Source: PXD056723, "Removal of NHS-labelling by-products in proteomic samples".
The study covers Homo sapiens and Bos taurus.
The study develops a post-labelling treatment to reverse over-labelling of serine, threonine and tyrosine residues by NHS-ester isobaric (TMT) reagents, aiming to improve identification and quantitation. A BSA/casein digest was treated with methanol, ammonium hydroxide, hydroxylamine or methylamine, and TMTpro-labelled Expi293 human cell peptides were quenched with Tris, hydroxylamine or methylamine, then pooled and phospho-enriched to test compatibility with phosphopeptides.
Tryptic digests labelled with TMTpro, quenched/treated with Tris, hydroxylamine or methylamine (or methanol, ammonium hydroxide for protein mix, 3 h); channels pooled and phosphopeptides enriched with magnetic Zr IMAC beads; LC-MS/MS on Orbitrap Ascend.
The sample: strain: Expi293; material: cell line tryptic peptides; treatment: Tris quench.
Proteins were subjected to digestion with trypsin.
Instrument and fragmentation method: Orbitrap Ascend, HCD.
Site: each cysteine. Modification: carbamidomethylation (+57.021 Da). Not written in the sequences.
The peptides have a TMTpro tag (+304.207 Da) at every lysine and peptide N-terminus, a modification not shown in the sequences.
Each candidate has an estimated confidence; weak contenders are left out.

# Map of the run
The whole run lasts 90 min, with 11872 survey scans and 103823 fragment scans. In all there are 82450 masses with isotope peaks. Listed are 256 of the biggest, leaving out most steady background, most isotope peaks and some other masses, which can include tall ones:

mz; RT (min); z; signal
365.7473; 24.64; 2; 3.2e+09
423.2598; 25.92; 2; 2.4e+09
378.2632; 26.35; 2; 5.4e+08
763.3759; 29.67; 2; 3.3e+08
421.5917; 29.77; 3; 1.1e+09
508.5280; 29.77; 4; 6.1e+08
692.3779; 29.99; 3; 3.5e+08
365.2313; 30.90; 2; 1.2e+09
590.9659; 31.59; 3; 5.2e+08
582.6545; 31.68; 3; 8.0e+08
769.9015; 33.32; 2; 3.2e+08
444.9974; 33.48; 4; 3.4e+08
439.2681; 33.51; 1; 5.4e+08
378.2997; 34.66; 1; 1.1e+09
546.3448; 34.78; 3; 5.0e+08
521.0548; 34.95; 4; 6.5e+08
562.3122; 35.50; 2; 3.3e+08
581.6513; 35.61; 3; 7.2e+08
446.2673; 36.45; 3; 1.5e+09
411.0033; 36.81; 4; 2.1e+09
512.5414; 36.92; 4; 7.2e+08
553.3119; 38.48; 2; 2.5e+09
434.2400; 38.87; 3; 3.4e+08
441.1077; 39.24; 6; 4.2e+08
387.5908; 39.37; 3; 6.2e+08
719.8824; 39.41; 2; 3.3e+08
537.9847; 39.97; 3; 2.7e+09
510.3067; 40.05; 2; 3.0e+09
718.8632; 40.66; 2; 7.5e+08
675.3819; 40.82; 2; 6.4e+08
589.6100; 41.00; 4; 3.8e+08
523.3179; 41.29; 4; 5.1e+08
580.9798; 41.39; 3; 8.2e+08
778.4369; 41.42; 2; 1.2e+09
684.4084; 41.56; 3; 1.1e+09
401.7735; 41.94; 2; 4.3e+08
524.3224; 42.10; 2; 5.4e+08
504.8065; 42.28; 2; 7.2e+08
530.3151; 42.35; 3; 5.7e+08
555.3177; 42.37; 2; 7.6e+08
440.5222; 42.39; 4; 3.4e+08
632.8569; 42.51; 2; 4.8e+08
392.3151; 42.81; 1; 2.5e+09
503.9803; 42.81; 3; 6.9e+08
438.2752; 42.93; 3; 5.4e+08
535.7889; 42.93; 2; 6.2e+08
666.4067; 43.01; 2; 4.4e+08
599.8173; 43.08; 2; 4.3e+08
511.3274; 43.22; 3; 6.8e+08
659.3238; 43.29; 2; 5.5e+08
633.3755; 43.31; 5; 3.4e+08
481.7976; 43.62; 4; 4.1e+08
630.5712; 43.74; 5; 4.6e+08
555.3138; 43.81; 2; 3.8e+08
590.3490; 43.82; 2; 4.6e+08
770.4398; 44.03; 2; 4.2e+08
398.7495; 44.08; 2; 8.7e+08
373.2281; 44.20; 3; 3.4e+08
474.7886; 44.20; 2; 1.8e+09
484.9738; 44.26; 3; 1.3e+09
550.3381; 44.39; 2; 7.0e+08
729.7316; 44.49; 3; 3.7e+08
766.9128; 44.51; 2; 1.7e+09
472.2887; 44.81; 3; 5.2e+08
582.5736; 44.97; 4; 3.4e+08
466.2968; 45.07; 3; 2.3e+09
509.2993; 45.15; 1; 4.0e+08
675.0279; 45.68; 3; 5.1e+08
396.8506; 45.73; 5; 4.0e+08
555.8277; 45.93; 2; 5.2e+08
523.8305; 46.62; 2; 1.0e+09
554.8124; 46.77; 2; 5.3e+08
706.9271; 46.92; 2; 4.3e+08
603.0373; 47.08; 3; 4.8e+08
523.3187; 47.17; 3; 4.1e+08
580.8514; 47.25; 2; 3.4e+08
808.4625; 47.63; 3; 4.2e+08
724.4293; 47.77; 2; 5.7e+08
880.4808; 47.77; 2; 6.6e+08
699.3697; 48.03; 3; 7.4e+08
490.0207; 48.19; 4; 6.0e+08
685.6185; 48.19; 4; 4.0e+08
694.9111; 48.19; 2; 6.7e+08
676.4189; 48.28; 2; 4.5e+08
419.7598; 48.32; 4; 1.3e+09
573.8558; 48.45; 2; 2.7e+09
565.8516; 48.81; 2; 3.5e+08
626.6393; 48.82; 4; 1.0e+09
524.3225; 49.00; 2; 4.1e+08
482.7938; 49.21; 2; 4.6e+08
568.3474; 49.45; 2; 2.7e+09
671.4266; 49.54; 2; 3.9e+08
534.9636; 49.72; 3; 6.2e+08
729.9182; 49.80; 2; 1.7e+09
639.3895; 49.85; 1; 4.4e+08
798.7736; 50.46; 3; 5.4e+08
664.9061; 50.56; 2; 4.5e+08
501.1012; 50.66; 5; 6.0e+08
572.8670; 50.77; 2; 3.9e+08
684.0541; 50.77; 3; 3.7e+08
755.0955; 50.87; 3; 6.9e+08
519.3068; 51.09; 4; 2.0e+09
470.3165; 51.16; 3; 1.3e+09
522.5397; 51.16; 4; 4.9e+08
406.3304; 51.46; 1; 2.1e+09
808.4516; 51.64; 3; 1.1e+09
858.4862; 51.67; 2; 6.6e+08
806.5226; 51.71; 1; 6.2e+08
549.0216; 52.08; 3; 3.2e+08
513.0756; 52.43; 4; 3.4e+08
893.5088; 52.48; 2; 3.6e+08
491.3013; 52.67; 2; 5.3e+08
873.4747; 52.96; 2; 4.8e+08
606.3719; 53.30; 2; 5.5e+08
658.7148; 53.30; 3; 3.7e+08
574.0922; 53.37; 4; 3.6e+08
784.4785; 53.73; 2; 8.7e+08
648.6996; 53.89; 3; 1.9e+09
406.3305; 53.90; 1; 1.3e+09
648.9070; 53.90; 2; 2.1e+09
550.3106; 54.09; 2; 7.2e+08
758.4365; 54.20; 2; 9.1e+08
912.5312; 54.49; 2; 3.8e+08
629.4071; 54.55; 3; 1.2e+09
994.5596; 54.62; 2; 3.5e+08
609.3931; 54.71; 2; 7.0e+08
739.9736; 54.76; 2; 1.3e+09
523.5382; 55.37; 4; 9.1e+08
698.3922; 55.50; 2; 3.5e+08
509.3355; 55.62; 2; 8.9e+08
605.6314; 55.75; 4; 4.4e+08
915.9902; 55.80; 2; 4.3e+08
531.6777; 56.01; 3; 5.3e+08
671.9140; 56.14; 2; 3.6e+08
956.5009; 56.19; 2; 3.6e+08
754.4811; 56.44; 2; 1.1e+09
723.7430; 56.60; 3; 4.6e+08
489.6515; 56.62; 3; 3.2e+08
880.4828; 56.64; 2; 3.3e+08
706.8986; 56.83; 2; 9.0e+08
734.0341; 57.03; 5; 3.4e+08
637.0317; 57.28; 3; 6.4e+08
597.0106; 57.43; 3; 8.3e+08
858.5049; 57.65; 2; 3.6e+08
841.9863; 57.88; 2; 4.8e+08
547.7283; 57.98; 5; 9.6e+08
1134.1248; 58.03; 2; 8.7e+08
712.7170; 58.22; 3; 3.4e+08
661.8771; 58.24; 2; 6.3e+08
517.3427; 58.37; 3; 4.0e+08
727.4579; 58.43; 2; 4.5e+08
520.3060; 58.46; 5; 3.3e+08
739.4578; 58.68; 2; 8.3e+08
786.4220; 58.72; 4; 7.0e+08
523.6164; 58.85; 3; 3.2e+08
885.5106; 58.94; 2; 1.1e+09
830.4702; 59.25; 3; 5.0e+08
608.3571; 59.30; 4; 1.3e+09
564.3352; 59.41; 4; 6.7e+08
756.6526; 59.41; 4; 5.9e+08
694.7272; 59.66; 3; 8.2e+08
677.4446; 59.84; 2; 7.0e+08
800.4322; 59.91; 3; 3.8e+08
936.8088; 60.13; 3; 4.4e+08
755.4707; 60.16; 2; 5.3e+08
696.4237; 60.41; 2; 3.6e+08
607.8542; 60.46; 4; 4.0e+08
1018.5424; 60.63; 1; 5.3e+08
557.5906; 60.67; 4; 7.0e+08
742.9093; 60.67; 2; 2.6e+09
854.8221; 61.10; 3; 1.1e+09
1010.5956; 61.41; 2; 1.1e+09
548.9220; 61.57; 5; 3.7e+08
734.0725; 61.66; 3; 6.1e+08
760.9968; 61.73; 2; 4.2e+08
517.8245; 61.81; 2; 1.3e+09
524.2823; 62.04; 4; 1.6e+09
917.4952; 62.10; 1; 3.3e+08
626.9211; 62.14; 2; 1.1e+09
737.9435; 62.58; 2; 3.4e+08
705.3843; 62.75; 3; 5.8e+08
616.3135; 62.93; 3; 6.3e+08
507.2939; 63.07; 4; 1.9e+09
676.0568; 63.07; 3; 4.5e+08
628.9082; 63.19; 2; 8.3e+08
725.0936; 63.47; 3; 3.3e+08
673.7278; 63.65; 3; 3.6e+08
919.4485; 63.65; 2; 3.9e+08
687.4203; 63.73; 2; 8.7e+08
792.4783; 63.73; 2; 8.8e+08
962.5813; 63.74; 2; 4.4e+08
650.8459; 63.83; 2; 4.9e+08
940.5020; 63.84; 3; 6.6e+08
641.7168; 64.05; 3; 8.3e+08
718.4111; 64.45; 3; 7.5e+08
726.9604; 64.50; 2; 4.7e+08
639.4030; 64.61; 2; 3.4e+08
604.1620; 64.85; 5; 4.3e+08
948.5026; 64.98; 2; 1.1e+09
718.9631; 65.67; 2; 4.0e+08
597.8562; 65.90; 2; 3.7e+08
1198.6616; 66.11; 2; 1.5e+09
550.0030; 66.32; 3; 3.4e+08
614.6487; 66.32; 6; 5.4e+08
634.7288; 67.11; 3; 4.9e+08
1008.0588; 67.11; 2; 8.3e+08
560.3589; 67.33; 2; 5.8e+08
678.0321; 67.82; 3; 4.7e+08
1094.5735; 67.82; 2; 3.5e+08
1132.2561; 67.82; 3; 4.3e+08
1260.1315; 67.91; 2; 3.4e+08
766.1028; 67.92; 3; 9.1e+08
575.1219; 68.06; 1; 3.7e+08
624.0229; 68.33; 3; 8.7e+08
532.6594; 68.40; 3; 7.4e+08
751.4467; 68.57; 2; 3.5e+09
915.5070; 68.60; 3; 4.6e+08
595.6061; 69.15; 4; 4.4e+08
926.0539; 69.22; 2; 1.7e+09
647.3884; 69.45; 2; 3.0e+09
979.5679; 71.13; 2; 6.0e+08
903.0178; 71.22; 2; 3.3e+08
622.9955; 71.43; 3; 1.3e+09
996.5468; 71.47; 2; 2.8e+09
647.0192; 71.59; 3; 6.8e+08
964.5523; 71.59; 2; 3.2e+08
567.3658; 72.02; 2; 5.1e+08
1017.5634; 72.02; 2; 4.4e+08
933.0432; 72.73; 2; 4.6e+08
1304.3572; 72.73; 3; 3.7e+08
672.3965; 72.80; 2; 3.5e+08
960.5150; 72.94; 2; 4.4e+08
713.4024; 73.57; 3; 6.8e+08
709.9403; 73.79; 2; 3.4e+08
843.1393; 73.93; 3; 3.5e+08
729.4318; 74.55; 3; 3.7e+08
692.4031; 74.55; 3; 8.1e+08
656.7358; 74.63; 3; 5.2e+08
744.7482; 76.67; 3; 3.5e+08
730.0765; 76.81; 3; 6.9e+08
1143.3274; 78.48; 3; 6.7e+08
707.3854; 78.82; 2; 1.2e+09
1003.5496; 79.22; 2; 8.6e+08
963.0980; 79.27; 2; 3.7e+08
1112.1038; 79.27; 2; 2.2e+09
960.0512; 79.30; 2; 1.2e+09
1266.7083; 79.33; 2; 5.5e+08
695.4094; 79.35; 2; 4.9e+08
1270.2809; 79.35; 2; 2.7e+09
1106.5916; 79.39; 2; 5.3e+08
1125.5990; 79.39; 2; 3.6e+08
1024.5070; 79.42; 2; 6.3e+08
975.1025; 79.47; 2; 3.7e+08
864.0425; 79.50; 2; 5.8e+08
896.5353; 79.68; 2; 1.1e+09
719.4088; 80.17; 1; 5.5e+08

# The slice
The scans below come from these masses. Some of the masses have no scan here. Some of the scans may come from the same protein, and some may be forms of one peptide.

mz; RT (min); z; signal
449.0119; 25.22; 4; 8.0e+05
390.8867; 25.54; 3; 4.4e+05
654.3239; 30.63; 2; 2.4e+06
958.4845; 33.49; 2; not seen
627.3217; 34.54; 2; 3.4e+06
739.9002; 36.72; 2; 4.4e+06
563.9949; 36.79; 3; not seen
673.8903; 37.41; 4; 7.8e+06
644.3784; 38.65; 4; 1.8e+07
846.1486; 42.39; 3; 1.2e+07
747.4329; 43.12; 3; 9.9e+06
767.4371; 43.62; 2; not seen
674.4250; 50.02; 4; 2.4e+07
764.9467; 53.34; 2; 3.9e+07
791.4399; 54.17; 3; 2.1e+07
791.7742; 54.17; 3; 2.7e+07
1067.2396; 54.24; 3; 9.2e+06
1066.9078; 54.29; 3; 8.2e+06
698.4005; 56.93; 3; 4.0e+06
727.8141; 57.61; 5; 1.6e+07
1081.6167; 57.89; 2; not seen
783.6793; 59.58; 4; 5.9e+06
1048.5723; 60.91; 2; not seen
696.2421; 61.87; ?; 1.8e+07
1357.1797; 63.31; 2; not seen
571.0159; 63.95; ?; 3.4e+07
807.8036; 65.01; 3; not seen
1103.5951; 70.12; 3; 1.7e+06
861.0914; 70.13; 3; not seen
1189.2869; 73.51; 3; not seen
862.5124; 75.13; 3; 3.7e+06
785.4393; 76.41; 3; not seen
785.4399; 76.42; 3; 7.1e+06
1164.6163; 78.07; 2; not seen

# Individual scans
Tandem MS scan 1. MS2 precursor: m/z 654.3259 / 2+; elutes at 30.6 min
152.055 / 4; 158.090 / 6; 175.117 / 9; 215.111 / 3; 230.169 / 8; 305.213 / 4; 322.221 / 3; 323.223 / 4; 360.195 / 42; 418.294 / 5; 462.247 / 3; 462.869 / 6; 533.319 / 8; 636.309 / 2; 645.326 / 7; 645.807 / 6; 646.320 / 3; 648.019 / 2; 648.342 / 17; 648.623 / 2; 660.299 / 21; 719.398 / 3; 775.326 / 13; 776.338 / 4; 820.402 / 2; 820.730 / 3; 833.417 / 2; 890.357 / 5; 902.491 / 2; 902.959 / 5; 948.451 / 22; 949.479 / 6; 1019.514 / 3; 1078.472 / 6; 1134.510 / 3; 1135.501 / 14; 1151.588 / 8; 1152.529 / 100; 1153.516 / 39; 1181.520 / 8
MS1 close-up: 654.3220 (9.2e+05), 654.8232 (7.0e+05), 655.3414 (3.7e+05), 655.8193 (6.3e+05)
Suggested sequence: LDDANDAGGR
ID confidence: confident
Could also be: n/a
From: DNA topoisomerase 2-alpha (TOP2A, P11388)
Peak labels: 175.117 y1; 360.195 y4; 660.299 y7; 775.326 y8; 890.357 y9; 418.294 b1; 533.319 b2; 648.342 b3; 833.417 b5; 948.451 b6; 158.090 y1-NH3; 215.111 y2-NH3; 645.326 p-H2O++; 645.807 p-NH3++; 305.213 whole tag

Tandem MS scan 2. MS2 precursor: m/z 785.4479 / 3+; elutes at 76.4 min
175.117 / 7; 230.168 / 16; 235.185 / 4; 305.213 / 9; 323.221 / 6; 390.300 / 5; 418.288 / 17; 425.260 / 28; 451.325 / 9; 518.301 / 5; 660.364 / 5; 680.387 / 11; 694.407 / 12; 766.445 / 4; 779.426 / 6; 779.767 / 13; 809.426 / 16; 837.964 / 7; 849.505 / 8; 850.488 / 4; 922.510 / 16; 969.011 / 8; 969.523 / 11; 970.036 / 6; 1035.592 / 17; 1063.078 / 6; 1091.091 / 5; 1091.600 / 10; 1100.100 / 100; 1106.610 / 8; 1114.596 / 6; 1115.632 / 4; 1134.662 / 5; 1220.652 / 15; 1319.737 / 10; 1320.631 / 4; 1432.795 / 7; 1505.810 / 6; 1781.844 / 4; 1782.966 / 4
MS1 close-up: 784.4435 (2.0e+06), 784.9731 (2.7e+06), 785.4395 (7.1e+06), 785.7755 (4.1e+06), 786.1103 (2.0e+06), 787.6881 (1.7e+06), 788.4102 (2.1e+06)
Suggested sequence: IFDEILVNAADNKQR
ID confidence: probable
Could also be: n/a
From: DNA topoisomerase 2-alpha (TOP2A, P11388) (or a close relative)
Peak labels: 175.117 y1; 849.505 y4; 425.260 y4++; 1106.610 y7; 1220.652 y8; 660.364 y9++; 1432.795 y10; 837.964 y12++; 969.011 y14++; 418.288 b1; 680.387 b3; 809.426 b4; 922.510 b5; 1035.592 b6; 1134.662 b7; 1319.737 b9; 1505.810 b11; 390.300 a1; 779.767 p-NH3+++; 305.213 whole tag

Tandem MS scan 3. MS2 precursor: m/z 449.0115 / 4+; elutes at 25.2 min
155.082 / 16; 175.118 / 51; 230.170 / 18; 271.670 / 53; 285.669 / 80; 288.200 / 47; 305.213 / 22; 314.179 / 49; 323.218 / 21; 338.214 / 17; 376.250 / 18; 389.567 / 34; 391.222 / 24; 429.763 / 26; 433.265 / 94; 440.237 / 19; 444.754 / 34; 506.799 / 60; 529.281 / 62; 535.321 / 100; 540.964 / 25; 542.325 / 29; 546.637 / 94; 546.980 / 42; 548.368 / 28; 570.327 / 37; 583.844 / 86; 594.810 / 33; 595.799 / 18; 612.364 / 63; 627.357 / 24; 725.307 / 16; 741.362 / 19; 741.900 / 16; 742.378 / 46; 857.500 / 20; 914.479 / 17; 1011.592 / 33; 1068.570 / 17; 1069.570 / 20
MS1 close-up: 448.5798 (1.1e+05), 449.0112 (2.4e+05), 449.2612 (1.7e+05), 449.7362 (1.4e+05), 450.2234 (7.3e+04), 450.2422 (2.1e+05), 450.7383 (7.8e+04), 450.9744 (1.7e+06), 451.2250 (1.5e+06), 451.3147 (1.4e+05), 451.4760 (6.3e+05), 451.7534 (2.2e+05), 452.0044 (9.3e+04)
Suggested sequence: AGHGPGPGPGRPK
ID confidence: confident
Could also be: n/a
From: Transcriptional adapter 3 (TADA3, O75528)
Peak labels: 548.368 y2; 338.214 y7+++; 535.321 y8++; 583.844 y9++; 389.567 y9+++; 612.364 y10++; 376.250 b1; 433.265 b2; 570.327 b3; 285.669 b3++; 627.357 b4; 314.179 b4++; 391.222 b6++; 542.325 a3; 444.754 p-NH3++++; 155.082 internal GP; 305.213 whole tag

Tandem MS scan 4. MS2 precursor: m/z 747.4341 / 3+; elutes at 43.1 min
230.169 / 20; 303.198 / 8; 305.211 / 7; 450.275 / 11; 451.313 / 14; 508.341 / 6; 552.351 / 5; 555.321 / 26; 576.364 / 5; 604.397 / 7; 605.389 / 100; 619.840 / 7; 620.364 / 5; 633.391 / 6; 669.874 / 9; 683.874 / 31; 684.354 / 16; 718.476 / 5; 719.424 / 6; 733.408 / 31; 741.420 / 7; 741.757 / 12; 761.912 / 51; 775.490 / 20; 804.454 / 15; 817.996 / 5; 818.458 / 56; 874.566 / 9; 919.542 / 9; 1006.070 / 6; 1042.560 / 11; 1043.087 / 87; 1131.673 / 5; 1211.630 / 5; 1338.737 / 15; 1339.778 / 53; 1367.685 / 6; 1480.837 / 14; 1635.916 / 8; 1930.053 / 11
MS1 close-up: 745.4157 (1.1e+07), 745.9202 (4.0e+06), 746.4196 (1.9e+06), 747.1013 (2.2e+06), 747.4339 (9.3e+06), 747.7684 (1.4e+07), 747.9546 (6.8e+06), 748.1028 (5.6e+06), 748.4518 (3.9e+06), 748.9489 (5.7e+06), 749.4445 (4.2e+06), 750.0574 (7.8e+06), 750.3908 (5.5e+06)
Suggested sequence: EKQDEQVGLPGK
ID confidence: confident
Could also be: n/a
From: DNA topoisomerase 2-alpha (TOP2A, P11388)
Peak labels: 451.313 y1; 508.341 y2; 605.389 y3; 303.198 y3++; 718.476 y4; 775.490 y5; 874.566 y6; 1131.673 y8; 555.321 b4++; 619.840 b5++; 683.874 b6++; 733.408 b7++; 761.912 b8++; 1635.916 b9; 818.458 b9++; 741.420 p-H2O+++; 741.757 p-NH3+++; 305.211 whole tag

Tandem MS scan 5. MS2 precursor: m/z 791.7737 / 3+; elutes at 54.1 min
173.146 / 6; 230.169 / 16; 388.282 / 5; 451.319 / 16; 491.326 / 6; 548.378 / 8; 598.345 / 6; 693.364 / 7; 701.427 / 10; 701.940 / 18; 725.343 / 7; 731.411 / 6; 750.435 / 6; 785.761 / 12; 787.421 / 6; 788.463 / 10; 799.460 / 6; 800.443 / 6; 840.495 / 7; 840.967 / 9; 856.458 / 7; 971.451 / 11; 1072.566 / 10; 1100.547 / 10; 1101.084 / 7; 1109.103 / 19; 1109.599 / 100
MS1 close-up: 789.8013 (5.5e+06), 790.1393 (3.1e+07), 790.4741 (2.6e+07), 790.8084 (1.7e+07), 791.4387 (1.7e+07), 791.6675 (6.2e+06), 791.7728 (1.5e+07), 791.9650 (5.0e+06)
Suggested sequence: SVSDYDGKLSNFK picked at isotope +1
ID confidence: likely
Could also be: n/a
From: Protein disulfide-isomerase (P4HB, P07237), if the peptide is right
Peak labels: 451.319 y1; 799.460 y4; 701.427 y7++; 840.495 y9++; 693.364 b4; 971.451 b6; 787.421 b9++; 750.435 y8-NH3++; 785.761 p-NH3+++

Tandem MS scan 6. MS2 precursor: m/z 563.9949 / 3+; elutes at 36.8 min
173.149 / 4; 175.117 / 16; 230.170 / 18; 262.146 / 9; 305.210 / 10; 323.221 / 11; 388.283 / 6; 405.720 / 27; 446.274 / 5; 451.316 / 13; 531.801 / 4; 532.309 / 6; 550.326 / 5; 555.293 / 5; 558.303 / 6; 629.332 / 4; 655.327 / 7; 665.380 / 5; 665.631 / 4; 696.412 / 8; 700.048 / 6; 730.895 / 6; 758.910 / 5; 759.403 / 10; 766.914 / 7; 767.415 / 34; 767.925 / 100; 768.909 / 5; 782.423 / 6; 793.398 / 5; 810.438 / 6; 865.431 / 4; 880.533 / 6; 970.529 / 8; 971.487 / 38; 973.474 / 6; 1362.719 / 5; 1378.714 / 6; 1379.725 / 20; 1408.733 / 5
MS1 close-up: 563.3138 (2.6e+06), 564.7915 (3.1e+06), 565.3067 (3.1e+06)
Suggested sequence: RAYDIAGSTK
ID confidence: probable
Could also be: n/a
From: DNA topoisomerase 2-alpha (TOP2A, P11388)
Peak labels: 451.316 y1; 696.412 y4; 880.533 y6; 810.438 b4; 405.720 b4++; 793.398 b4-NH3; 305.210 whole tag

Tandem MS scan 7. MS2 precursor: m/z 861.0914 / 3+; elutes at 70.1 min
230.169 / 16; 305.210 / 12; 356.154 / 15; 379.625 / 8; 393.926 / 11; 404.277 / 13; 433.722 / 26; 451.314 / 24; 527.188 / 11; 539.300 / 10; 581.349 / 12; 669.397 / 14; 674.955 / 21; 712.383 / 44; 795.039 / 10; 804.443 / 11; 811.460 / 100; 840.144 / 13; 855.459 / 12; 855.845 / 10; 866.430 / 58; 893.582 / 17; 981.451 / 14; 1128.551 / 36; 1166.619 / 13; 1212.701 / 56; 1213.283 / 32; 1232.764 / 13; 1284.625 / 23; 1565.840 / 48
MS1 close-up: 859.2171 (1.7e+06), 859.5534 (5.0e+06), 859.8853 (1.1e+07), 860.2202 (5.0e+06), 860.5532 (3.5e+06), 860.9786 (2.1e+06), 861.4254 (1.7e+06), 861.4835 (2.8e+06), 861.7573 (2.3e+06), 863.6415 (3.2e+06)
Suggested sequence: YIMVPSGNMGVFDPTEIHNR
ID confidence: probable
Could also be: n/a
From: Protein cornichon homolog 4 (CNIH4, Q9P003)
Peak labels: 539.300 y4; 866.430 y7; 433.722 y7++; 981.451 y8; 1128.551 y9; 1284.625 y11; 581.349 b2; 712.383 b3; 811.460 b4; 1166.619 b8; 356.154 internal PSGN; 305.210 whole tag

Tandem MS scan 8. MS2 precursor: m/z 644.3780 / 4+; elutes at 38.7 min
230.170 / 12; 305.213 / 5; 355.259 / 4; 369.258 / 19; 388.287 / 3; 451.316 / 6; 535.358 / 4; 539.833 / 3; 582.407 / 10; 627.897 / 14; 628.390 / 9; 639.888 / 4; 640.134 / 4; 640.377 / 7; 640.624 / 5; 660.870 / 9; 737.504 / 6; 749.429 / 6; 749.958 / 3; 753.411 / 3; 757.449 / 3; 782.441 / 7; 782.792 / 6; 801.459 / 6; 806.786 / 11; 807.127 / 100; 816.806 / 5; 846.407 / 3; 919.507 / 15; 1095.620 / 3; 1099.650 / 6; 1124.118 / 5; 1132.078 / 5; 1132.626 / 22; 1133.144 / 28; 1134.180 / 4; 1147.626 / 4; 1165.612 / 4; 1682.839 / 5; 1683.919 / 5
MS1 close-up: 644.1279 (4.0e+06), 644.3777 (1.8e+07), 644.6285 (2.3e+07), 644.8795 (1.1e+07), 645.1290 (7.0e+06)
Suggested sequence: KPNEGADGQWKK
ID confidence: probable
Could also be: n/a
From: SERPINE1 mRNA-binding protein 1 (SERBP1, Q8NC51)
Peak labels: 451.316 y1; 535.358 y3++; 627.897 y5++; 749.429 y8++; 919.507 y11++; 737.504 b1; 369.258 b1++; 660.870 b7++; 753.411 b9++; 639.888 p-H2O++++; 640.134 p-NH3++++; 305.213 whole tag

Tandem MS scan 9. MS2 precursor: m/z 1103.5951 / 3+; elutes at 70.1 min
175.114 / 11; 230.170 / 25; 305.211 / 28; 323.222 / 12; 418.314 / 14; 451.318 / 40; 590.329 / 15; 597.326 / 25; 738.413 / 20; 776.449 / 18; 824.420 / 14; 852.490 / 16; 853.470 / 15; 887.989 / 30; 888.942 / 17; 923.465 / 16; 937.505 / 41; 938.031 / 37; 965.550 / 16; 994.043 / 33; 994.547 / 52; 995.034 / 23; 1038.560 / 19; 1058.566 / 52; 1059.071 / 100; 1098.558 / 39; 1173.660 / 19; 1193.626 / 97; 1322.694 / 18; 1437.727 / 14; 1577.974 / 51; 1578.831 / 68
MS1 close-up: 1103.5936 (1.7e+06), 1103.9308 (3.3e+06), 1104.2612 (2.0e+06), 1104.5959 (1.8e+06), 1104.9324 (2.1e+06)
Suggested sequence: TWTQTYKEQVLEPMLNGTEK
ID confidence: probable
Could also be: n/a
From: DNA topoisomerase 2-alpha (TOP2A, P11388)
Peak labels: 451.318 y1; 738.413 y4; 852.490 y5; 965.550 y6; 1193.626 y8; 597.326 y8++; 1322.694 y9; 887.989 b9++; 937.505 b10++; 994.043 b11++; 1058.566 b12++; 853.470 internal YKEQ; 305.211 whole tag; 994.547 b11++ iso1; 1059.071 b12++ iso1

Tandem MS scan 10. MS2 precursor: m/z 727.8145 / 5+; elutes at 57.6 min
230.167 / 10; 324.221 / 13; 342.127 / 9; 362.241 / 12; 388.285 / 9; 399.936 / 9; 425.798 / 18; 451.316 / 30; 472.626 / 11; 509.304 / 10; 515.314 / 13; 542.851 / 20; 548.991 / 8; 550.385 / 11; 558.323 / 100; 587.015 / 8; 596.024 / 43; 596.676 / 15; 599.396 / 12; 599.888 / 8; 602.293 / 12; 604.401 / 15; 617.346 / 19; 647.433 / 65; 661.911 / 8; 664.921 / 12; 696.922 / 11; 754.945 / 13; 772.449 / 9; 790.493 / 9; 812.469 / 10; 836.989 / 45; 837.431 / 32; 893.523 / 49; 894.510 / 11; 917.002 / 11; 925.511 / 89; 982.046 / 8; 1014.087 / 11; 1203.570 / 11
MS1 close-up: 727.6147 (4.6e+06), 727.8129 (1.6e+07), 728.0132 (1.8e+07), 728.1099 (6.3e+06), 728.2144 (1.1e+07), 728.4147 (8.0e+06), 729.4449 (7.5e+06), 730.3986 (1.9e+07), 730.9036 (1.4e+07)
Suggested sequence: IKPHLMSQELPEDWDKQPVK
ID confidence: confident
Could also be: n/a
From: Protein disulfide-isomerase (P4HB, P07237)
Peak labels: 451.316 y1; 550.385 y2; 647.433 y3; 324.221 y3++; 604.401 y5++; 661.911 y6++; 754.945 y7++; 812.469 y8++; 925.511 y10++; 617.346 y10+++; 982.046 y11++; 425.798 b2++; 542.851 b4++; 362.241 b4+++; 599.396 b5++; 399.936 b5+++; 664.921 b6++; 472.626 b7+++; 772.449 b8++; 515.314 b8+++; 836.989 b9++; 558.323 b9+++; 893.523 b10++; 596.024 b10+++; 917.002 y10-NH3++; 342.127 internal PED

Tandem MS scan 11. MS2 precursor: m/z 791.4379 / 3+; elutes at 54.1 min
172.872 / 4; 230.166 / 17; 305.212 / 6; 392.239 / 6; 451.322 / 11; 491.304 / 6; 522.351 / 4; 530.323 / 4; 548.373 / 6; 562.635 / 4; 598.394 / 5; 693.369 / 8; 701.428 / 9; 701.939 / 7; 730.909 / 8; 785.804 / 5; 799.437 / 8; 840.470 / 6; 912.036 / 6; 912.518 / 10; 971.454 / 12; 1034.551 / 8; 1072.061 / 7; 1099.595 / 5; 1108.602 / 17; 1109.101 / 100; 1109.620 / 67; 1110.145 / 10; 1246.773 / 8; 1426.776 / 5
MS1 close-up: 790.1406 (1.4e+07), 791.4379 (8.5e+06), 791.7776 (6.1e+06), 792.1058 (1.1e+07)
Suggested sequence: SVSDYDGKLSNFK
ID confidence: confident
Could also be: n/a
From: Protein disulfide-isomerase (P4HB, P07237)
Peak labels: 451.322 y1; 598.394 y2; 701.428 y7++; 840.470 y9++; 392.239 b1; 491.304 b2; 693.369 b4; 971.454 b6; 730.909 b8++; 305.212 whole tag

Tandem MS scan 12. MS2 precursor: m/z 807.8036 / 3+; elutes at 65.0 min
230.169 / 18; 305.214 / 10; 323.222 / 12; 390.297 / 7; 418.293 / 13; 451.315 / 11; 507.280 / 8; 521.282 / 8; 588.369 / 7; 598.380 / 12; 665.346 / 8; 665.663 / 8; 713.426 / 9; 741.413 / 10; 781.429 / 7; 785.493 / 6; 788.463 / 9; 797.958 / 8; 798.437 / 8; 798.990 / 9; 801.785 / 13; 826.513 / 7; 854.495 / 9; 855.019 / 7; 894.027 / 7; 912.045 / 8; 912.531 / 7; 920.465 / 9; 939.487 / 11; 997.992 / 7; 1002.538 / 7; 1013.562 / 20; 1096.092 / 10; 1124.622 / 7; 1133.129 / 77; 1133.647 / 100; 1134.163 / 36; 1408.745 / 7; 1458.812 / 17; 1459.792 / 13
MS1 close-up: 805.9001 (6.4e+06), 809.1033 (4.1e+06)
Suggested sequence: ISESAKQELIDFK picked at isotope +1
ID confidence: confident
Could also be: n/a
From: Sorting nexin-6 (SNX6, Q9UNH7)
Peak labels: 451.315 y1; 598.380 y2; 713.426 y3; 826.513 y4; 894.027 y10++; 418.293 b1; 741.413 b8++; 797.958 b9++; 854.495 b10++; 390.297 a1; 801.785 p-NH3+++

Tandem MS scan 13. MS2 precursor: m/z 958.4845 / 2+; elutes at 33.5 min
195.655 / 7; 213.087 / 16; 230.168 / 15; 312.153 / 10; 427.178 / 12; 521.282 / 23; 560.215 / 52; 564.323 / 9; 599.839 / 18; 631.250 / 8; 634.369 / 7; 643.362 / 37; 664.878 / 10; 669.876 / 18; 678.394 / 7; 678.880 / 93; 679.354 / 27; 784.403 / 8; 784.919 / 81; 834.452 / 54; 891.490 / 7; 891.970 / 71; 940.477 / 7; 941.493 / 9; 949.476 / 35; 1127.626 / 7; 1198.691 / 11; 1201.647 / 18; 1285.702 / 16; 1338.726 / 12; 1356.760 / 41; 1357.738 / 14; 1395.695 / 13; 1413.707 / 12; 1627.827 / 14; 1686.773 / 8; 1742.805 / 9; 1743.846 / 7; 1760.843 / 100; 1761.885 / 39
Suggested sequence: TDKSSASAPDVDD
ID confidence: confident
Could also be: n/a
From: SERPINE1 mRNA-binding protein 1 (SERBP1, Q8NC51)
Peak labels: 560.215 y5; 631.250 y6; 1395.695 y11; 521.282 b2; 1127.626 b5; 1198.691 b6; 599.839 b6++; 1285.702 b7; 643.362 b7++; 1356.760 b8; 678.880 b8++; 784.919 b10++; 834.452 b11++; 891.970 b12++; 634.369 b7-H2O++; 1338.726 b8-H2O; 669.876 b8-H2O++; 949.476 p-H2O++; 213.087 internal PD; 312.153 internal PDV; 427.178 internal PDVD

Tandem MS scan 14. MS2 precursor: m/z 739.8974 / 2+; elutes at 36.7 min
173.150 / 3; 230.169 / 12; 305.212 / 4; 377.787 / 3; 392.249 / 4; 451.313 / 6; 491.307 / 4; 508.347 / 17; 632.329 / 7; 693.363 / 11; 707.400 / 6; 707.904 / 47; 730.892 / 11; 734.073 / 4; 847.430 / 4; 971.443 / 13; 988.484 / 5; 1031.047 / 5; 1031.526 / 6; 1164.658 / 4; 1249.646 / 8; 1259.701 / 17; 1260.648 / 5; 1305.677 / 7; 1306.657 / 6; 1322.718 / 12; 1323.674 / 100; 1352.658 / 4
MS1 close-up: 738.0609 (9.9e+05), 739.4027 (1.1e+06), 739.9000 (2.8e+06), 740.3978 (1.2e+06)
Against scan 11, this peptide measures about 893.51 Da lighter. The peaks in common include that scan's b1, b2, b4, b6 and y1.
Suggested sequence: SVSDYDGK
ID confidence: confident
Could also be: n/a
From: Protein disulfide-isomerase (P4HB, P07237)
Peak labels: 451.313 y1; 508.347 y2; 988.484 y6; 392.249 b1; 491.307 b2; 693.363 b4; 971.443 b6; 730.892 p-H2O++; 305.212 whole tag

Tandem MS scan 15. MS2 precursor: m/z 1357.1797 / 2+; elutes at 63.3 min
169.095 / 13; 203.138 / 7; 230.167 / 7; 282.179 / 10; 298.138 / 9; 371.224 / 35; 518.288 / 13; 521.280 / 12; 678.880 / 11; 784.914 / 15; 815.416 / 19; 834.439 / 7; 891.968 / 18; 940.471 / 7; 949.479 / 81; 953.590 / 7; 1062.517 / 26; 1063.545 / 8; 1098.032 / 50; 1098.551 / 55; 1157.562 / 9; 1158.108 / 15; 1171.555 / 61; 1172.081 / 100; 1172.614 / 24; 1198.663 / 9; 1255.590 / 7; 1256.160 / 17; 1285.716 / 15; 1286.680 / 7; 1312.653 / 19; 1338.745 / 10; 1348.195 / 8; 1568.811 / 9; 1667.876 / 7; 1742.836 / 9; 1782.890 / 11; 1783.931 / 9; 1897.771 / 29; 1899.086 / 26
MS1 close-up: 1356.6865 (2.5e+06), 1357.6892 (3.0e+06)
Suggested sequence: TDKSSASAPDVDDPEAFPALA picked at isotope +1
ID confidence: confident
Could also be: n/a
From: SERPINE1 mRNA-binding protein 1 (SERBP1, Q8NC51)
Peak labels: 203.138 y2; 371.224 y4; 518.288 y5; 815.416 y8; 521.280 b2; 953.590 b3; 1198.663 b6; 1285.716 b7; 1568.811 b10; 784.914 b10++; 1667.876 b11; 834.439 b11++; 1782.890 b12; 891.968 b12++; 949.479 b13++; 1062.517 b15++; 1098.032 b16++; 1171.555 b17++; 1255.590 b19++; 1338.745 b8-H2O; 940.471 b13-H2O++; 1348.195 p-NH3++; 169.095 internal AP; 282.179 internal PAL; 298.138 internal PEA

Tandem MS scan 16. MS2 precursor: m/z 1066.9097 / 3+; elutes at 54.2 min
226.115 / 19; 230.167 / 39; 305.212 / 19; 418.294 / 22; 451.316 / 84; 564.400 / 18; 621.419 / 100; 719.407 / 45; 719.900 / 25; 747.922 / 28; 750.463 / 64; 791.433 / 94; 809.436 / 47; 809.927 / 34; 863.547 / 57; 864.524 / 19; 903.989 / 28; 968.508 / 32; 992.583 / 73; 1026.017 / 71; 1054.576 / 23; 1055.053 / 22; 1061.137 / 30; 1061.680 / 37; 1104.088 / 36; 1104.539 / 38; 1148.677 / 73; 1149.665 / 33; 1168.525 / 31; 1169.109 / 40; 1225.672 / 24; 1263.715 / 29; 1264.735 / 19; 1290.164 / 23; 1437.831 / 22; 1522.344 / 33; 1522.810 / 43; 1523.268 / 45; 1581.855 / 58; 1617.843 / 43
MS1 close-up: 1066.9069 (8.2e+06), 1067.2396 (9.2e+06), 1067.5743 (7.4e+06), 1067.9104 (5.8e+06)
Suggested sequence: IKNENTEGSPQEDGVELEGLK
ID confidence: confident
Could also be: n/a
From: DNA topoisomerase 2-alpha (TOP2A, P11388)
Peak labels: 451.316 y1; 564.400 y2; 621.419 y3; 750.463 y4; 863.547 y5; 992.583 y6; 1148.677 y8; 1263.715 y9; 1617.843 y12; 809.436 y12++; 418.294 b1; 1437.831 b7; 719.407 b7++; 747.922 b8++; 1581.855 b9; 791.433 b9++; 903.989 b11++; 968.508 b12++; 1026.017 b13++; 226.115 internal PQ; 305.212 whole tag

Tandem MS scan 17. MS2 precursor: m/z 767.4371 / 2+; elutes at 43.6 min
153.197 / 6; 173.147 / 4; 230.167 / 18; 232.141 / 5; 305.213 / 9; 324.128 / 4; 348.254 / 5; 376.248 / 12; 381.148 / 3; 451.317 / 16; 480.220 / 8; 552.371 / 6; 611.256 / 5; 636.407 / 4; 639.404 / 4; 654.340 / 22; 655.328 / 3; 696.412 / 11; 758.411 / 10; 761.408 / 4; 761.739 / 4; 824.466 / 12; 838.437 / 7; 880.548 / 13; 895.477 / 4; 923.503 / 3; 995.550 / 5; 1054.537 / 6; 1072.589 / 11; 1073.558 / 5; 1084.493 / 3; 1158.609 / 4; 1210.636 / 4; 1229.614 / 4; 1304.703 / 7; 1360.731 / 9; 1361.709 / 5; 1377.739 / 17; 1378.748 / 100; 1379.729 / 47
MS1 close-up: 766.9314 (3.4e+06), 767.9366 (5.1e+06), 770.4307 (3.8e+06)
Compared with scan 6, the neutral mass is about 156.10 Da lighter. Shared peaks include scan 6's y1, y4 and y6. Shifted by that mass: that scan's b4 to 654.340 (b3 here).
Suggested sequence: AYDIAGSTK
ID confidence: confident
Could also be: n/a
From: DNA topoisomerase 2-alpha (TOP2A, P11388)
Peak labels: 451.317 y1; 552.371 y2; 639.404 y3; 696.412 y4; 880.548 y6; 995.550 y7; 1158.609 y8; 376.248 b1; 654.340 b3; 895.477 b6; 348.254 a1; 305.213 whole tag

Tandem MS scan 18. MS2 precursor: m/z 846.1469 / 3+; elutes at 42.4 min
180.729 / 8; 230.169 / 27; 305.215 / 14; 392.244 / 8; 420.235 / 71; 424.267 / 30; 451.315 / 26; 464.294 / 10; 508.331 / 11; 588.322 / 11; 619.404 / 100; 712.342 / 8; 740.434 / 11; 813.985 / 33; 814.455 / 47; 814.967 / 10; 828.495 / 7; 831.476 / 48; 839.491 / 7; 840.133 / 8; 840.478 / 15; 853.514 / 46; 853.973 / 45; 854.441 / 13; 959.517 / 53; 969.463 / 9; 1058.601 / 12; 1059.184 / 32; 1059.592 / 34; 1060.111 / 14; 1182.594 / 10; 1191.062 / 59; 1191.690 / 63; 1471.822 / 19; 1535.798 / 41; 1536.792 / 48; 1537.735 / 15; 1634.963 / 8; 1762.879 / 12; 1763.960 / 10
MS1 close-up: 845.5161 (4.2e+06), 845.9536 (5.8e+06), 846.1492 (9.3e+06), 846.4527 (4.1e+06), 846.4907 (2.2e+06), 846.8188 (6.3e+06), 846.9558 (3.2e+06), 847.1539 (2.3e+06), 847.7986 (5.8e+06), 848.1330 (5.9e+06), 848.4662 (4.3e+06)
Suggested sequence: DPALNSGVSQKPDPAK
ID confidence: confident
Could also be: n/a
From: DNA topoisomerase 2-alpha (TOP2A, P11388)
Peak labels: 451.315 y1; 619.404 y3; 831.476 y5; 1634.963 y10; 420.235 b1; 588.322 b3; 959.517 b7; 814.455 y5-NH3; 392.244 a1; 840.133 p-H2O+++; 840.478 p-NH3+++

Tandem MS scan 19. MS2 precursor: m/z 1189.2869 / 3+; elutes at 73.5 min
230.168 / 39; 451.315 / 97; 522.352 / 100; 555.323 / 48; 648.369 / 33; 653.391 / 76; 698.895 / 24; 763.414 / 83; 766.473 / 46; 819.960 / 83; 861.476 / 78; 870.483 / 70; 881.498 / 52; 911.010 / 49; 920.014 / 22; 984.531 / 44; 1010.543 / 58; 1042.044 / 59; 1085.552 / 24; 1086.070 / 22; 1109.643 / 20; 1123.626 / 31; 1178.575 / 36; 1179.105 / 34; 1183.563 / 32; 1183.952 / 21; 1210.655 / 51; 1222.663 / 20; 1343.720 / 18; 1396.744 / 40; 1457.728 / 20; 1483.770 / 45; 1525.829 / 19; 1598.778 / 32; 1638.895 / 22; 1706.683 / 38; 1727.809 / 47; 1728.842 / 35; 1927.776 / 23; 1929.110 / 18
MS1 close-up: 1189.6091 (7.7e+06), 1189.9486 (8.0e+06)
Suggested sequence: KQEDSVTELTVEDSGESLEDLMAK
ID confidence: confident
Could also be: n/a
From: Ubiquitin-like modifier-activating enzyme 5 (UBA5, Q9GZZ9)
Peak labels: 451.315 y1; 522.352 y2; 653.391 y3; 766.473 y4; 881.498 y5; 1010.543 y6; 1123.626 y7; 1210.655 y8; 1396.744 y10; 1483.770 y11; 1598.778 y12; 1727.809 y13; 1109.643 b4; 555.323 b4++; 648.369 b6++; 698.895 b7++; 1525.829 b8; 763.414 b8++; 1638.895 b9; 819.960 b9++; 870.483 b10++; 920.014 b11++; 984.531 b12++; 1042.044 b13++; 1085.552 b14++; 1178.575 b16++; 861.476 b10-H2O++; 911.010 b11-H2O++

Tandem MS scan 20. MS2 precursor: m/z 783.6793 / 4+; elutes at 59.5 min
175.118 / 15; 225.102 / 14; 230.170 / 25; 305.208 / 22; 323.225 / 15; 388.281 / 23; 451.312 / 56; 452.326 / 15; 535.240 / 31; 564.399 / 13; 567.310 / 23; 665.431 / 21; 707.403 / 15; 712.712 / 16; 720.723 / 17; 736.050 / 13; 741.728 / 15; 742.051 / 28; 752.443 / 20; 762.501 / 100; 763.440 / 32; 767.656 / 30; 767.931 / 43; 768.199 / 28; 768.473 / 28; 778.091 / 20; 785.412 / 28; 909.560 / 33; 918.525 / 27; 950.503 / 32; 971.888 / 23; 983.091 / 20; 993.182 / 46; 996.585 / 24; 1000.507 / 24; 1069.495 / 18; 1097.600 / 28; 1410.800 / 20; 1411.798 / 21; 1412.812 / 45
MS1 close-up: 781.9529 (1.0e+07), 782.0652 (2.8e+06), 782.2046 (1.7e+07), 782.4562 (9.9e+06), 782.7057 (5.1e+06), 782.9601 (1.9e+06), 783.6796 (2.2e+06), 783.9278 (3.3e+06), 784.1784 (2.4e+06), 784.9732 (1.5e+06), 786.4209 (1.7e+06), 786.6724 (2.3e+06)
Suggested sequence: M[+15.9949]DSTANEVEAVKVHSFPTLK
ID confidence: probable
Could also be: n/a
From: Protein disulfide-isomerase (P4HB, P07237)
Peak labels: 451.312 y1; 564.399 y2; 762.501 y4; 909.560 y5; 996.585 y6; 1069.495 b7; 950.503 b12++; 712.712 b14+++; 741.728 b15+++

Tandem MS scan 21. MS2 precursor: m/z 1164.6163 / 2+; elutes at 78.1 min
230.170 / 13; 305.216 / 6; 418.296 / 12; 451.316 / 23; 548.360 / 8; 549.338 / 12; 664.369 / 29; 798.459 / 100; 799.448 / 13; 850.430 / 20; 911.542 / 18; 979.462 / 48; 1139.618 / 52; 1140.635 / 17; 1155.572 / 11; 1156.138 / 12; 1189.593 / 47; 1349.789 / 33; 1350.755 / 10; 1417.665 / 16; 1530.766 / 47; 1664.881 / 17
Suggested sequence: LMDGEEPLPMLPSYK
ID confidence: confident
Could also be: n/a
From: DNA topoisomerase 2-alpha (TOP2A, P11388)
Peak labels: 451.316 y1; 798.459 y4; 911.542 y5; 1139.618 y7; 1349.789 y9; 1664.881 y12; 418.296 b1; 549.338 b2; 664.369 b3; 850.430 b5; 979.462 b6; 1189.593 b8; 1417.665 b10; 1530.766 b11

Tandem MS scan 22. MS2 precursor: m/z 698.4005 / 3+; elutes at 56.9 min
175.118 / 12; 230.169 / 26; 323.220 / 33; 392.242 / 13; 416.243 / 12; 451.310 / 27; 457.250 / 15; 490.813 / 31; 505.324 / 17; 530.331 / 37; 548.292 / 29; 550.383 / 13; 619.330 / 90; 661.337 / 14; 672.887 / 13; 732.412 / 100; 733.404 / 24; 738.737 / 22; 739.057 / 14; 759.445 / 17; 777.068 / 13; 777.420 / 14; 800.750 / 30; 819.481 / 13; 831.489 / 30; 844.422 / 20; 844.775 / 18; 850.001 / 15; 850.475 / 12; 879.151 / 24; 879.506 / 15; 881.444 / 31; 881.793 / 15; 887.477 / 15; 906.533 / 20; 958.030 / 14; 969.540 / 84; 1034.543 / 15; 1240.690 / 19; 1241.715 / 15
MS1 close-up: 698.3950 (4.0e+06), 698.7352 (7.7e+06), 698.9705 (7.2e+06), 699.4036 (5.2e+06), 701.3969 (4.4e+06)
Suggested sequence: SIPSMVDGLKPGQR
ID confidence: probable
Could also be: n/a
From: DNA topoisomerase 2-alpha (TOP2A, P11388)
Peak labels: 175.118 y1; 457.250 y4; 530.331 y7++; 392.242 b1; 505.324 b2; 1034.543 b7

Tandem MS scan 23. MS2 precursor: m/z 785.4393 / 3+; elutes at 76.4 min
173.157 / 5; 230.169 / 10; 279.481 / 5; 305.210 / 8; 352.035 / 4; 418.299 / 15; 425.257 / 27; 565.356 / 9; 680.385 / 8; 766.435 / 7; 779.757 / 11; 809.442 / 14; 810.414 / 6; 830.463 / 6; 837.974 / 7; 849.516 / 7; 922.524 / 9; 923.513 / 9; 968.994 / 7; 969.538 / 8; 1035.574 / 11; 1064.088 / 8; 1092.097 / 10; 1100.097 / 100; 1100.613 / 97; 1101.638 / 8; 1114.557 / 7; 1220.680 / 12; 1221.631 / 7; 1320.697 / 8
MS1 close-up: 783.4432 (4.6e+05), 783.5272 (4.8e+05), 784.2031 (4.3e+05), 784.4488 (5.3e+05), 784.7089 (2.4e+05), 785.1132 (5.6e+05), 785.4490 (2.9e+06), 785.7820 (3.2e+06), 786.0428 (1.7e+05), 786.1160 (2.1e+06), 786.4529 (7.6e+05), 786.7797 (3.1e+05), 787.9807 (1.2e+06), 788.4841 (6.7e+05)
Same precursor as scan 2 and at about the same time. The peaks in common include that scan's b1, b3, b4, b5, y4, y4++ and y12++.
Suggested sequence: IFDEILVNAADNKQR
ID confidence: confident
Could also be: n/a
From: DNA topoisomerase 2-alpha (TOP2A, P11388) (or a close relative)
Peak labels: 849.516 y4; 425.257 y4++; 1035.574 y6; 1220.680 y8; 837.974 y12++; 418.299 b1; 565.356 b2; 680.385 b3; 809.442 b4; 922.524 b5; 305.210 whole tag

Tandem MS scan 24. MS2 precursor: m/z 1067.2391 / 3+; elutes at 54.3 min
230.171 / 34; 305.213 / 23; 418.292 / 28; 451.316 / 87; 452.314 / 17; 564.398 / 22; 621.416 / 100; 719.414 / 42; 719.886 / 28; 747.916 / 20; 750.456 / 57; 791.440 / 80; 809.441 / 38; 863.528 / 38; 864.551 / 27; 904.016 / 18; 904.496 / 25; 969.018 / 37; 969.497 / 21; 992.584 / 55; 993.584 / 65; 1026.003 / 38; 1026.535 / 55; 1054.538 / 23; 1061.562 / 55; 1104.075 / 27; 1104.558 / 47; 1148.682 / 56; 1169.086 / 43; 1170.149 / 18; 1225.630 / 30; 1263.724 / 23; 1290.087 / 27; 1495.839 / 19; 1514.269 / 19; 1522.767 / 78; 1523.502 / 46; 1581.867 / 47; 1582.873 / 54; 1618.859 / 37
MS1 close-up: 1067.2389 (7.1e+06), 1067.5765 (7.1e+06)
Suggested sequence: IKNENTEGSPQEDGVELEGLK picked at isotope +1
ID confidence: likely
Could also be: IKNENTEGSPQ[+0.9840]EDGVELEGLK, unlikely
From: DNA topoisomerase 2-alpha (TOP2A, P11388)
Peak labels (best match): 451.316 y1; 564.398 y2; 621.416 y3; 750.456 y4; 992.584 y6; 1148.682 y8; 1263.724 y9; 809.441 y12++; 418.292 b1; 719.414 b7++; 747.916 b8++; 1581.867 b9; 791.440 b9++; 1054.538 b14++; 1104.075 b15++; 305.213 whole tag; 993.584 y6 iso1; 1582.873 b9 iso1

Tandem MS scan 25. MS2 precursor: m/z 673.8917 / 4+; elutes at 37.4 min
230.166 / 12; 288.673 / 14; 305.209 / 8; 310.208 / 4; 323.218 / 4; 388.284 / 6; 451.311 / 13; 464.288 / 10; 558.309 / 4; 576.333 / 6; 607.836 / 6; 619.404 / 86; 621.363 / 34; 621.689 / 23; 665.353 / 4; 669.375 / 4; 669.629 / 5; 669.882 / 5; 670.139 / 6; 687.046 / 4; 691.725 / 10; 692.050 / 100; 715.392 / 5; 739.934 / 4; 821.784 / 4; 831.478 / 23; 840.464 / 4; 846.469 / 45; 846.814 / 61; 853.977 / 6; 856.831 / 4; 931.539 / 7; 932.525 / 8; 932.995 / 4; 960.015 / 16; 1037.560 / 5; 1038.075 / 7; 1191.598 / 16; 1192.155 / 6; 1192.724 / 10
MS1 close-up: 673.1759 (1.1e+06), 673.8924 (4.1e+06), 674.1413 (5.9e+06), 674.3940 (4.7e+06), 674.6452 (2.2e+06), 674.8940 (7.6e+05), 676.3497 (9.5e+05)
Compared with scan 18, this peptide measures about 156.12 Da heavier. Shared peaks include scan 18's y1, y3 and y5.
Suggested sequence: RDPALNSGVSQKPDPAK
ID confidence: probable
Could also be: n/a
From: DNA topoisomerase 2-alpha (TOP2A, P11388)
Peak labels: 451.311 y1; 619.404 y3; 310.208 y3++; 831.478 y5; 739.934 y8++; 576.333 b2; 288.673 b2++; 558.309 b8++; 607.836 b9++; 715.392 b11++; 931.539 b12++; 621.363 b12+++; 1037.560 b14++; 692.050 b14+++; 669.375 p-H2O++++; 669.629 p-NH3++++; 669.882 p-NH3++++ iso1; 670.139 p-NH3++++ iso2

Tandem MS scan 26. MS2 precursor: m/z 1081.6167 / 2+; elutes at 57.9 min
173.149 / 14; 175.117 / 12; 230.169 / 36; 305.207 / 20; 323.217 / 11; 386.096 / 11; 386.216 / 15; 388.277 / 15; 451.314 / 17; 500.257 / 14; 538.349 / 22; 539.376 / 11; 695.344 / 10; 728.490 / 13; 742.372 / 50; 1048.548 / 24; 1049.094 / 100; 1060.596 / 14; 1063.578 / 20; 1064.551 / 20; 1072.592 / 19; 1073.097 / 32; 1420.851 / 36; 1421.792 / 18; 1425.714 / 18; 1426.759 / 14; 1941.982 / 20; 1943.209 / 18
Suggested sequence: KGVEGLIDIENPNR
ID confidence: probable
Could also be: n/a
From: 28 kDa heat- and acid-stable phosphoprotein (PDAP1, Q13442)
Peak labels: 175.117 y1; 386.216 y3; 500.257 y4; 742.372 y6; 1425.714 y13; 1420.851 b8; 1072.592 p-H2O++; 1073.097 p-NH3++

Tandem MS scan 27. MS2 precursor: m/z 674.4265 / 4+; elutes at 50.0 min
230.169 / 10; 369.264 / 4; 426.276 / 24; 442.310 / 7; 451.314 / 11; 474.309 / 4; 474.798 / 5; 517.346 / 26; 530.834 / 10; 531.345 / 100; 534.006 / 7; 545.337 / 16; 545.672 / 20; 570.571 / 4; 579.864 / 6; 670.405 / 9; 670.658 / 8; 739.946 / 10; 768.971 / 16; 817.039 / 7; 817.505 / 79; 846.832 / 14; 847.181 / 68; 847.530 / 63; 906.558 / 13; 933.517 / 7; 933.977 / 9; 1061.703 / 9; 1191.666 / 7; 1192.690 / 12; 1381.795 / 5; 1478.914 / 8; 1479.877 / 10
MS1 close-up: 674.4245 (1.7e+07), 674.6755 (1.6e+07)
Suggested sequence: KNPLPPSVGVVDKK
ID confidence: probable
Could also be: n/a
From: SERPINE1 mRNA-binding protein 1 (SERBP1, Q8NC51)
Peak labels: 451.314 y1; 442.310 y2++; 768.971 y9++; 817.505 y10++; 545.337 y10+++; 369.264 b1++; 426.276 b2++; 474.798 b3++; 1061.703 b4; 531.345 b4++; 579.864 b5++; 906.558 b12++; 545.672 y10+++ iso1

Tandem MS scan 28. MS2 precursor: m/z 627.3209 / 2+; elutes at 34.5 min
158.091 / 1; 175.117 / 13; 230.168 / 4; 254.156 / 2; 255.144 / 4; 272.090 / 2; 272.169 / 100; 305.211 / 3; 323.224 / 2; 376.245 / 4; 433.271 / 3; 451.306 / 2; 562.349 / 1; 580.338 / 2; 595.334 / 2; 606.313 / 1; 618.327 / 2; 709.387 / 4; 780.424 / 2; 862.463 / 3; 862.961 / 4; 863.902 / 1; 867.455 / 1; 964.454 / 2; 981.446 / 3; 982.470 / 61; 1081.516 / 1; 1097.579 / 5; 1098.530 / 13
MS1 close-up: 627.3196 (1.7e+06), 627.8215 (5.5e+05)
Suggested sequence: AGFEASDPR
ID confidence: confident
Could also be: n/a
From: Transcription initiation factor TFIID subunit 10 (TAF10, Q12962)
Peak labels: 175.117 y1; 272.169 y2; 376.245 b1; 433.271 b2; 580.338 b3; 709.387 b4; 780.424 b5; 867.455 b6; 982.470 b7; 158.091 y1-NH3; 255.144 y2-NH3; 964.454 b7-H2O; 618.327 p-H2O++; 305.211 whole tag

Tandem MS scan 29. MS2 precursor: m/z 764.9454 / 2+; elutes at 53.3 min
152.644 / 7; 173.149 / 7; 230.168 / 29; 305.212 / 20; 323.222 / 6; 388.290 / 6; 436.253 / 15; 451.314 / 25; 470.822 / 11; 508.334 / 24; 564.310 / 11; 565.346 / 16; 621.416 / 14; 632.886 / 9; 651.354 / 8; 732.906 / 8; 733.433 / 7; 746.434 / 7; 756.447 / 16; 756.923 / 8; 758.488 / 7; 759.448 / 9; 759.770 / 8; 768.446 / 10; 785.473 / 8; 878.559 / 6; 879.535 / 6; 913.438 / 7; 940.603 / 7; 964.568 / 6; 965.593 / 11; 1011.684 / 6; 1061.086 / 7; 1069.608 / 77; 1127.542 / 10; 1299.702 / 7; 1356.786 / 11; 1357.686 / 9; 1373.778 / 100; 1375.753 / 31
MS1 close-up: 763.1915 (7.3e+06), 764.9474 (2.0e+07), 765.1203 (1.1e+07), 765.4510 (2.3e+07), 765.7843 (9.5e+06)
Suggested sequence: MQSLSLNK
ID confidence: confident
Could also be: n/a
From: 28 kDa heat- and acid-stable phosphoprotein (PDAP1, Q13442)
Peak labels: 451.314 y1; 878.559 y5; 965.593 y6; 436.253 b1; 564.310 b2; 305.212 whole tag

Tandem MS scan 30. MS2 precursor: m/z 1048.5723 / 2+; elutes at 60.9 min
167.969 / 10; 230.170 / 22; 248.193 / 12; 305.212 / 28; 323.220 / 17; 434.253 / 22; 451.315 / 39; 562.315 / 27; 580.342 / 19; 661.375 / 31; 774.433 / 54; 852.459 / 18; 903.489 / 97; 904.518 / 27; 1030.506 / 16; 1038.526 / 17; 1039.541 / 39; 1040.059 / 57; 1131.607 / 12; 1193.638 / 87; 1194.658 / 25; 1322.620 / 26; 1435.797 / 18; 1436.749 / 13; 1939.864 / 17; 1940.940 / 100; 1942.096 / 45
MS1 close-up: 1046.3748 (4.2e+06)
Suggested sequence: EQVLEPMLNGTEK
ID confidence: confident
Could also be: n/a
From: DNA topoisomerase 2-alpha (TOP2A, P11388)
Peak labels: 451.315 y1; 852.459 y5; 1193.638 y8; 1435.797 y10; 434.253 b1; 562.315 b2; 661.375 b3; 903.489 b5; 1131.607 b7; 1040.059 p-NH3++; 305.212 whole tag

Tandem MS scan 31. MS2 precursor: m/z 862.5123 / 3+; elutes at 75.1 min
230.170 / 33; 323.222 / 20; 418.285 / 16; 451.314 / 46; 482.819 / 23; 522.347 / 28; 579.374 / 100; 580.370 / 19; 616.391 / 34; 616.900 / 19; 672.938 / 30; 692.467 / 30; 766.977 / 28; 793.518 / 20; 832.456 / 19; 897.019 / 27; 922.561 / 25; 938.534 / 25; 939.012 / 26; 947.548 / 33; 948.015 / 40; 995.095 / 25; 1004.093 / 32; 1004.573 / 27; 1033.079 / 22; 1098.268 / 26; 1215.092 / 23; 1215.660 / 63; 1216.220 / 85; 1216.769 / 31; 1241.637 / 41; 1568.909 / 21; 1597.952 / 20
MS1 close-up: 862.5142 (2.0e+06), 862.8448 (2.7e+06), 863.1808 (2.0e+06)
Suggested sequence: NKLPGLITSMETIGAK
ID confidence: confident
Could also be: n/a
From: Exocyst complex component 7 (EXOC7, Q9UPT5)
Peak labels: 451.314 y1; 522.347 y2; 579.374 y3; 692.467 y4; 793.518 y5; 922.561 y6; 482.819 b3++; 616.391 b6++; 672.938 b7++; 766.977 b9++; 897.019 b11++; 947.548 b12++; 1004.093 b13++; 938.534 b12-H2O++; 939.012 b12-NH3++; 995.095 b13-H2O++

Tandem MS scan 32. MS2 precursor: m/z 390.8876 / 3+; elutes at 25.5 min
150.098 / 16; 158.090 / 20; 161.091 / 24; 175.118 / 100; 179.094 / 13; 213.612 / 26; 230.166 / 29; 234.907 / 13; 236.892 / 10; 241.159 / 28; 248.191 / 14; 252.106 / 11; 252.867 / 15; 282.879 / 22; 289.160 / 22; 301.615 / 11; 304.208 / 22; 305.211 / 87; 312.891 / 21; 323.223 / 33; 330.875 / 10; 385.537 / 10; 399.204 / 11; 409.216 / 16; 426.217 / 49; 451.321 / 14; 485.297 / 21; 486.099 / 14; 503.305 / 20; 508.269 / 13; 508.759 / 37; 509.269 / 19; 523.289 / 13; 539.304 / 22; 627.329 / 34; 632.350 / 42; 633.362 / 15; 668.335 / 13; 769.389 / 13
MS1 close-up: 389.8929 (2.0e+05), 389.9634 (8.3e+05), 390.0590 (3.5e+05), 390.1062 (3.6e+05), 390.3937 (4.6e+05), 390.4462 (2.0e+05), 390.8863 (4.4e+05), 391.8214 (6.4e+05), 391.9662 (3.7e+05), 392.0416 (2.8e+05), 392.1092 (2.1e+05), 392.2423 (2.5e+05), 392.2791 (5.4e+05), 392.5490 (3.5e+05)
Suggested sequence: PTEIHNR
ID confidence: confident
Could also be: n/a
From: Protein cornichon homolog 4 (CNIH4, Q9P003)
Peak labels: 175.118 y1; 289.160 y2; 426.217 y3; 213.612 y3++; 539.304 y4; 668.335 y5; 769.389 y6; 503.305 b2; 632.350 b3; 158.090 y1-NH3; 485.297 b2-H2O; 305.211 whole tag

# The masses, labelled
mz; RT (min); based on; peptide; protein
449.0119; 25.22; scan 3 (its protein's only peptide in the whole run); AGHGPGPGPGRPK; TADA3 (rests on one peptide)
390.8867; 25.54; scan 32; PTEIHNR; CNIH4
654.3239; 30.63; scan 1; LDDANDAGGR; TOP2A
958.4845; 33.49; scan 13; TDKSSASAPDVDD; SERBP1
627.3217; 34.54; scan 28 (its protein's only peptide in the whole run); AGFEASDPR; TAF10 (rests on one peptide)
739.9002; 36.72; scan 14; SVSDYDGK; P4HB
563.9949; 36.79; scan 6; RAYDIAGSTK; TOP2A
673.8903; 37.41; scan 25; RDPALNSGVSQKPDPAK; TOP2A
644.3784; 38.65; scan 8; KPNEGADGQWKK; SERBP1
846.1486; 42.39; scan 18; DPALNSGVSQKPDPAK; TOP2A
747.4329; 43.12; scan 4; EKQDEQVGLPGK; TOP2A
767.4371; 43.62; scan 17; AYDIAGSTK; TOP2A
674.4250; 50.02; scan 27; KNPLPPSVGVVDKK; SERBP1
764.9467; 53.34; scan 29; MQSLSLNK; PDAP1
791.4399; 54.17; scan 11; SVSDYDGKLSNFK; P4HB
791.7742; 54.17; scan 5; SVSDYDGKLSNFK picked at isotope +1 (uncertain); P4HB, if the peptide is right
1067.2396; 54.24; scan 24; IKNENTEGSPQEDGVELEGLK picked at isotope +1 (uncertain); TOP2A
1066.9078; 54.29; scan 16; IKNENTEGSPQEDGVELEGLK; TOP2A
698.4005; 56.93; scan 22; SIPSMVDGLKPGQR; TOP2A
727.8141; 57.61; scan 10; IKPHLMSQELPEDWDKQPVK; P4HB
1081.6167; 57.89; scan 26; KGVEGLIDIENPNR; PDAP1
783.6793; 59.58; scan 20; M[+15.9949]DSTANEVEAVKVHSFPTLK; P4HB
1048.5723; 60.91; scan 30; EQVLEPMLNGTEK; TOP2A
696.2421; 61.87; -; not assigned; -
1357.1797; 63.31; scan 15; TDKSSASAPDVDDPEAFPALA picked at isotope +1; SERBP1
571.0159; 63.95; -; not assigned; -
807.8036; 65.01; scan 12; ISESAKQELIDFK picked at isotope +1; SNX6
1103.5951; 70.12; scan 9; TWTQTYKEQVLEPMLNGTEK; TOP2A
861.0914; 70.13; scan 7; YIMVPSGNMGVFDPTEIHNR; CNIH4
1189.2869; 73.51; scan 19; KQEDSVTELTVEDSGESLEDLMAK; UBA5
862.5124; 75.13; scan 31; NKLPGLITSMETIGAK; EXOC7
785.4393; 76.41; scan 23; IFDEILVNAADNKQR; TOP2A (or a close relative)
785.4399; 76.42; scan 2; IFDEILVNAADNKQR; TOP2A (or a close relative)
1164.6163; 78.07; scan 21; LMDGEEPLPMLPSYK; TOP2A

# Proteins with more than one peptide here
- Scans 1, 2, 4, 6, 9, 16, 17, 18, 21, 22, 23, 24, 25 and 30: 12 peptides of DNA topoisomerase 2-alpha (TOP2A, P11388). These scans cover residues 84-98, 242-251, 441-450, 714-727, 879-893, 930-949, 1185-1196, 1239-1259 and 1443-1459 of its 1531 residues. 1 of the peptides could also come from a close relative.
- Scans 7 and 32: 2 peptides of Protein cornichon homolog 4 (CNIH4, Q9P003). These scans cover residues 85-104 of its 139 residues.
- Scans 8, 13, 15 and 27: 4 peptides of SERPINE1 mRNA-binding protein 1 (SERBP1, Q8NC51). These scans cover residues 79-92, 310-321 and 388-408 of its 408 residues.
- Scans 10, 11, 14 and 20: 4 peptides of Protein disulfide-isomerase (P4HB, P07237). These scans cover residues 264-276, 351-370 and 425-444 of its 508 residues. Scan 5 may belong here too.
- Scans 26 and 29: 2 peptides of 28 kDa heat- and acid-stable phosphoprotein (PDAP1, Q13442). These scans cover residues 75-88 and 174-181 of its 181 residues.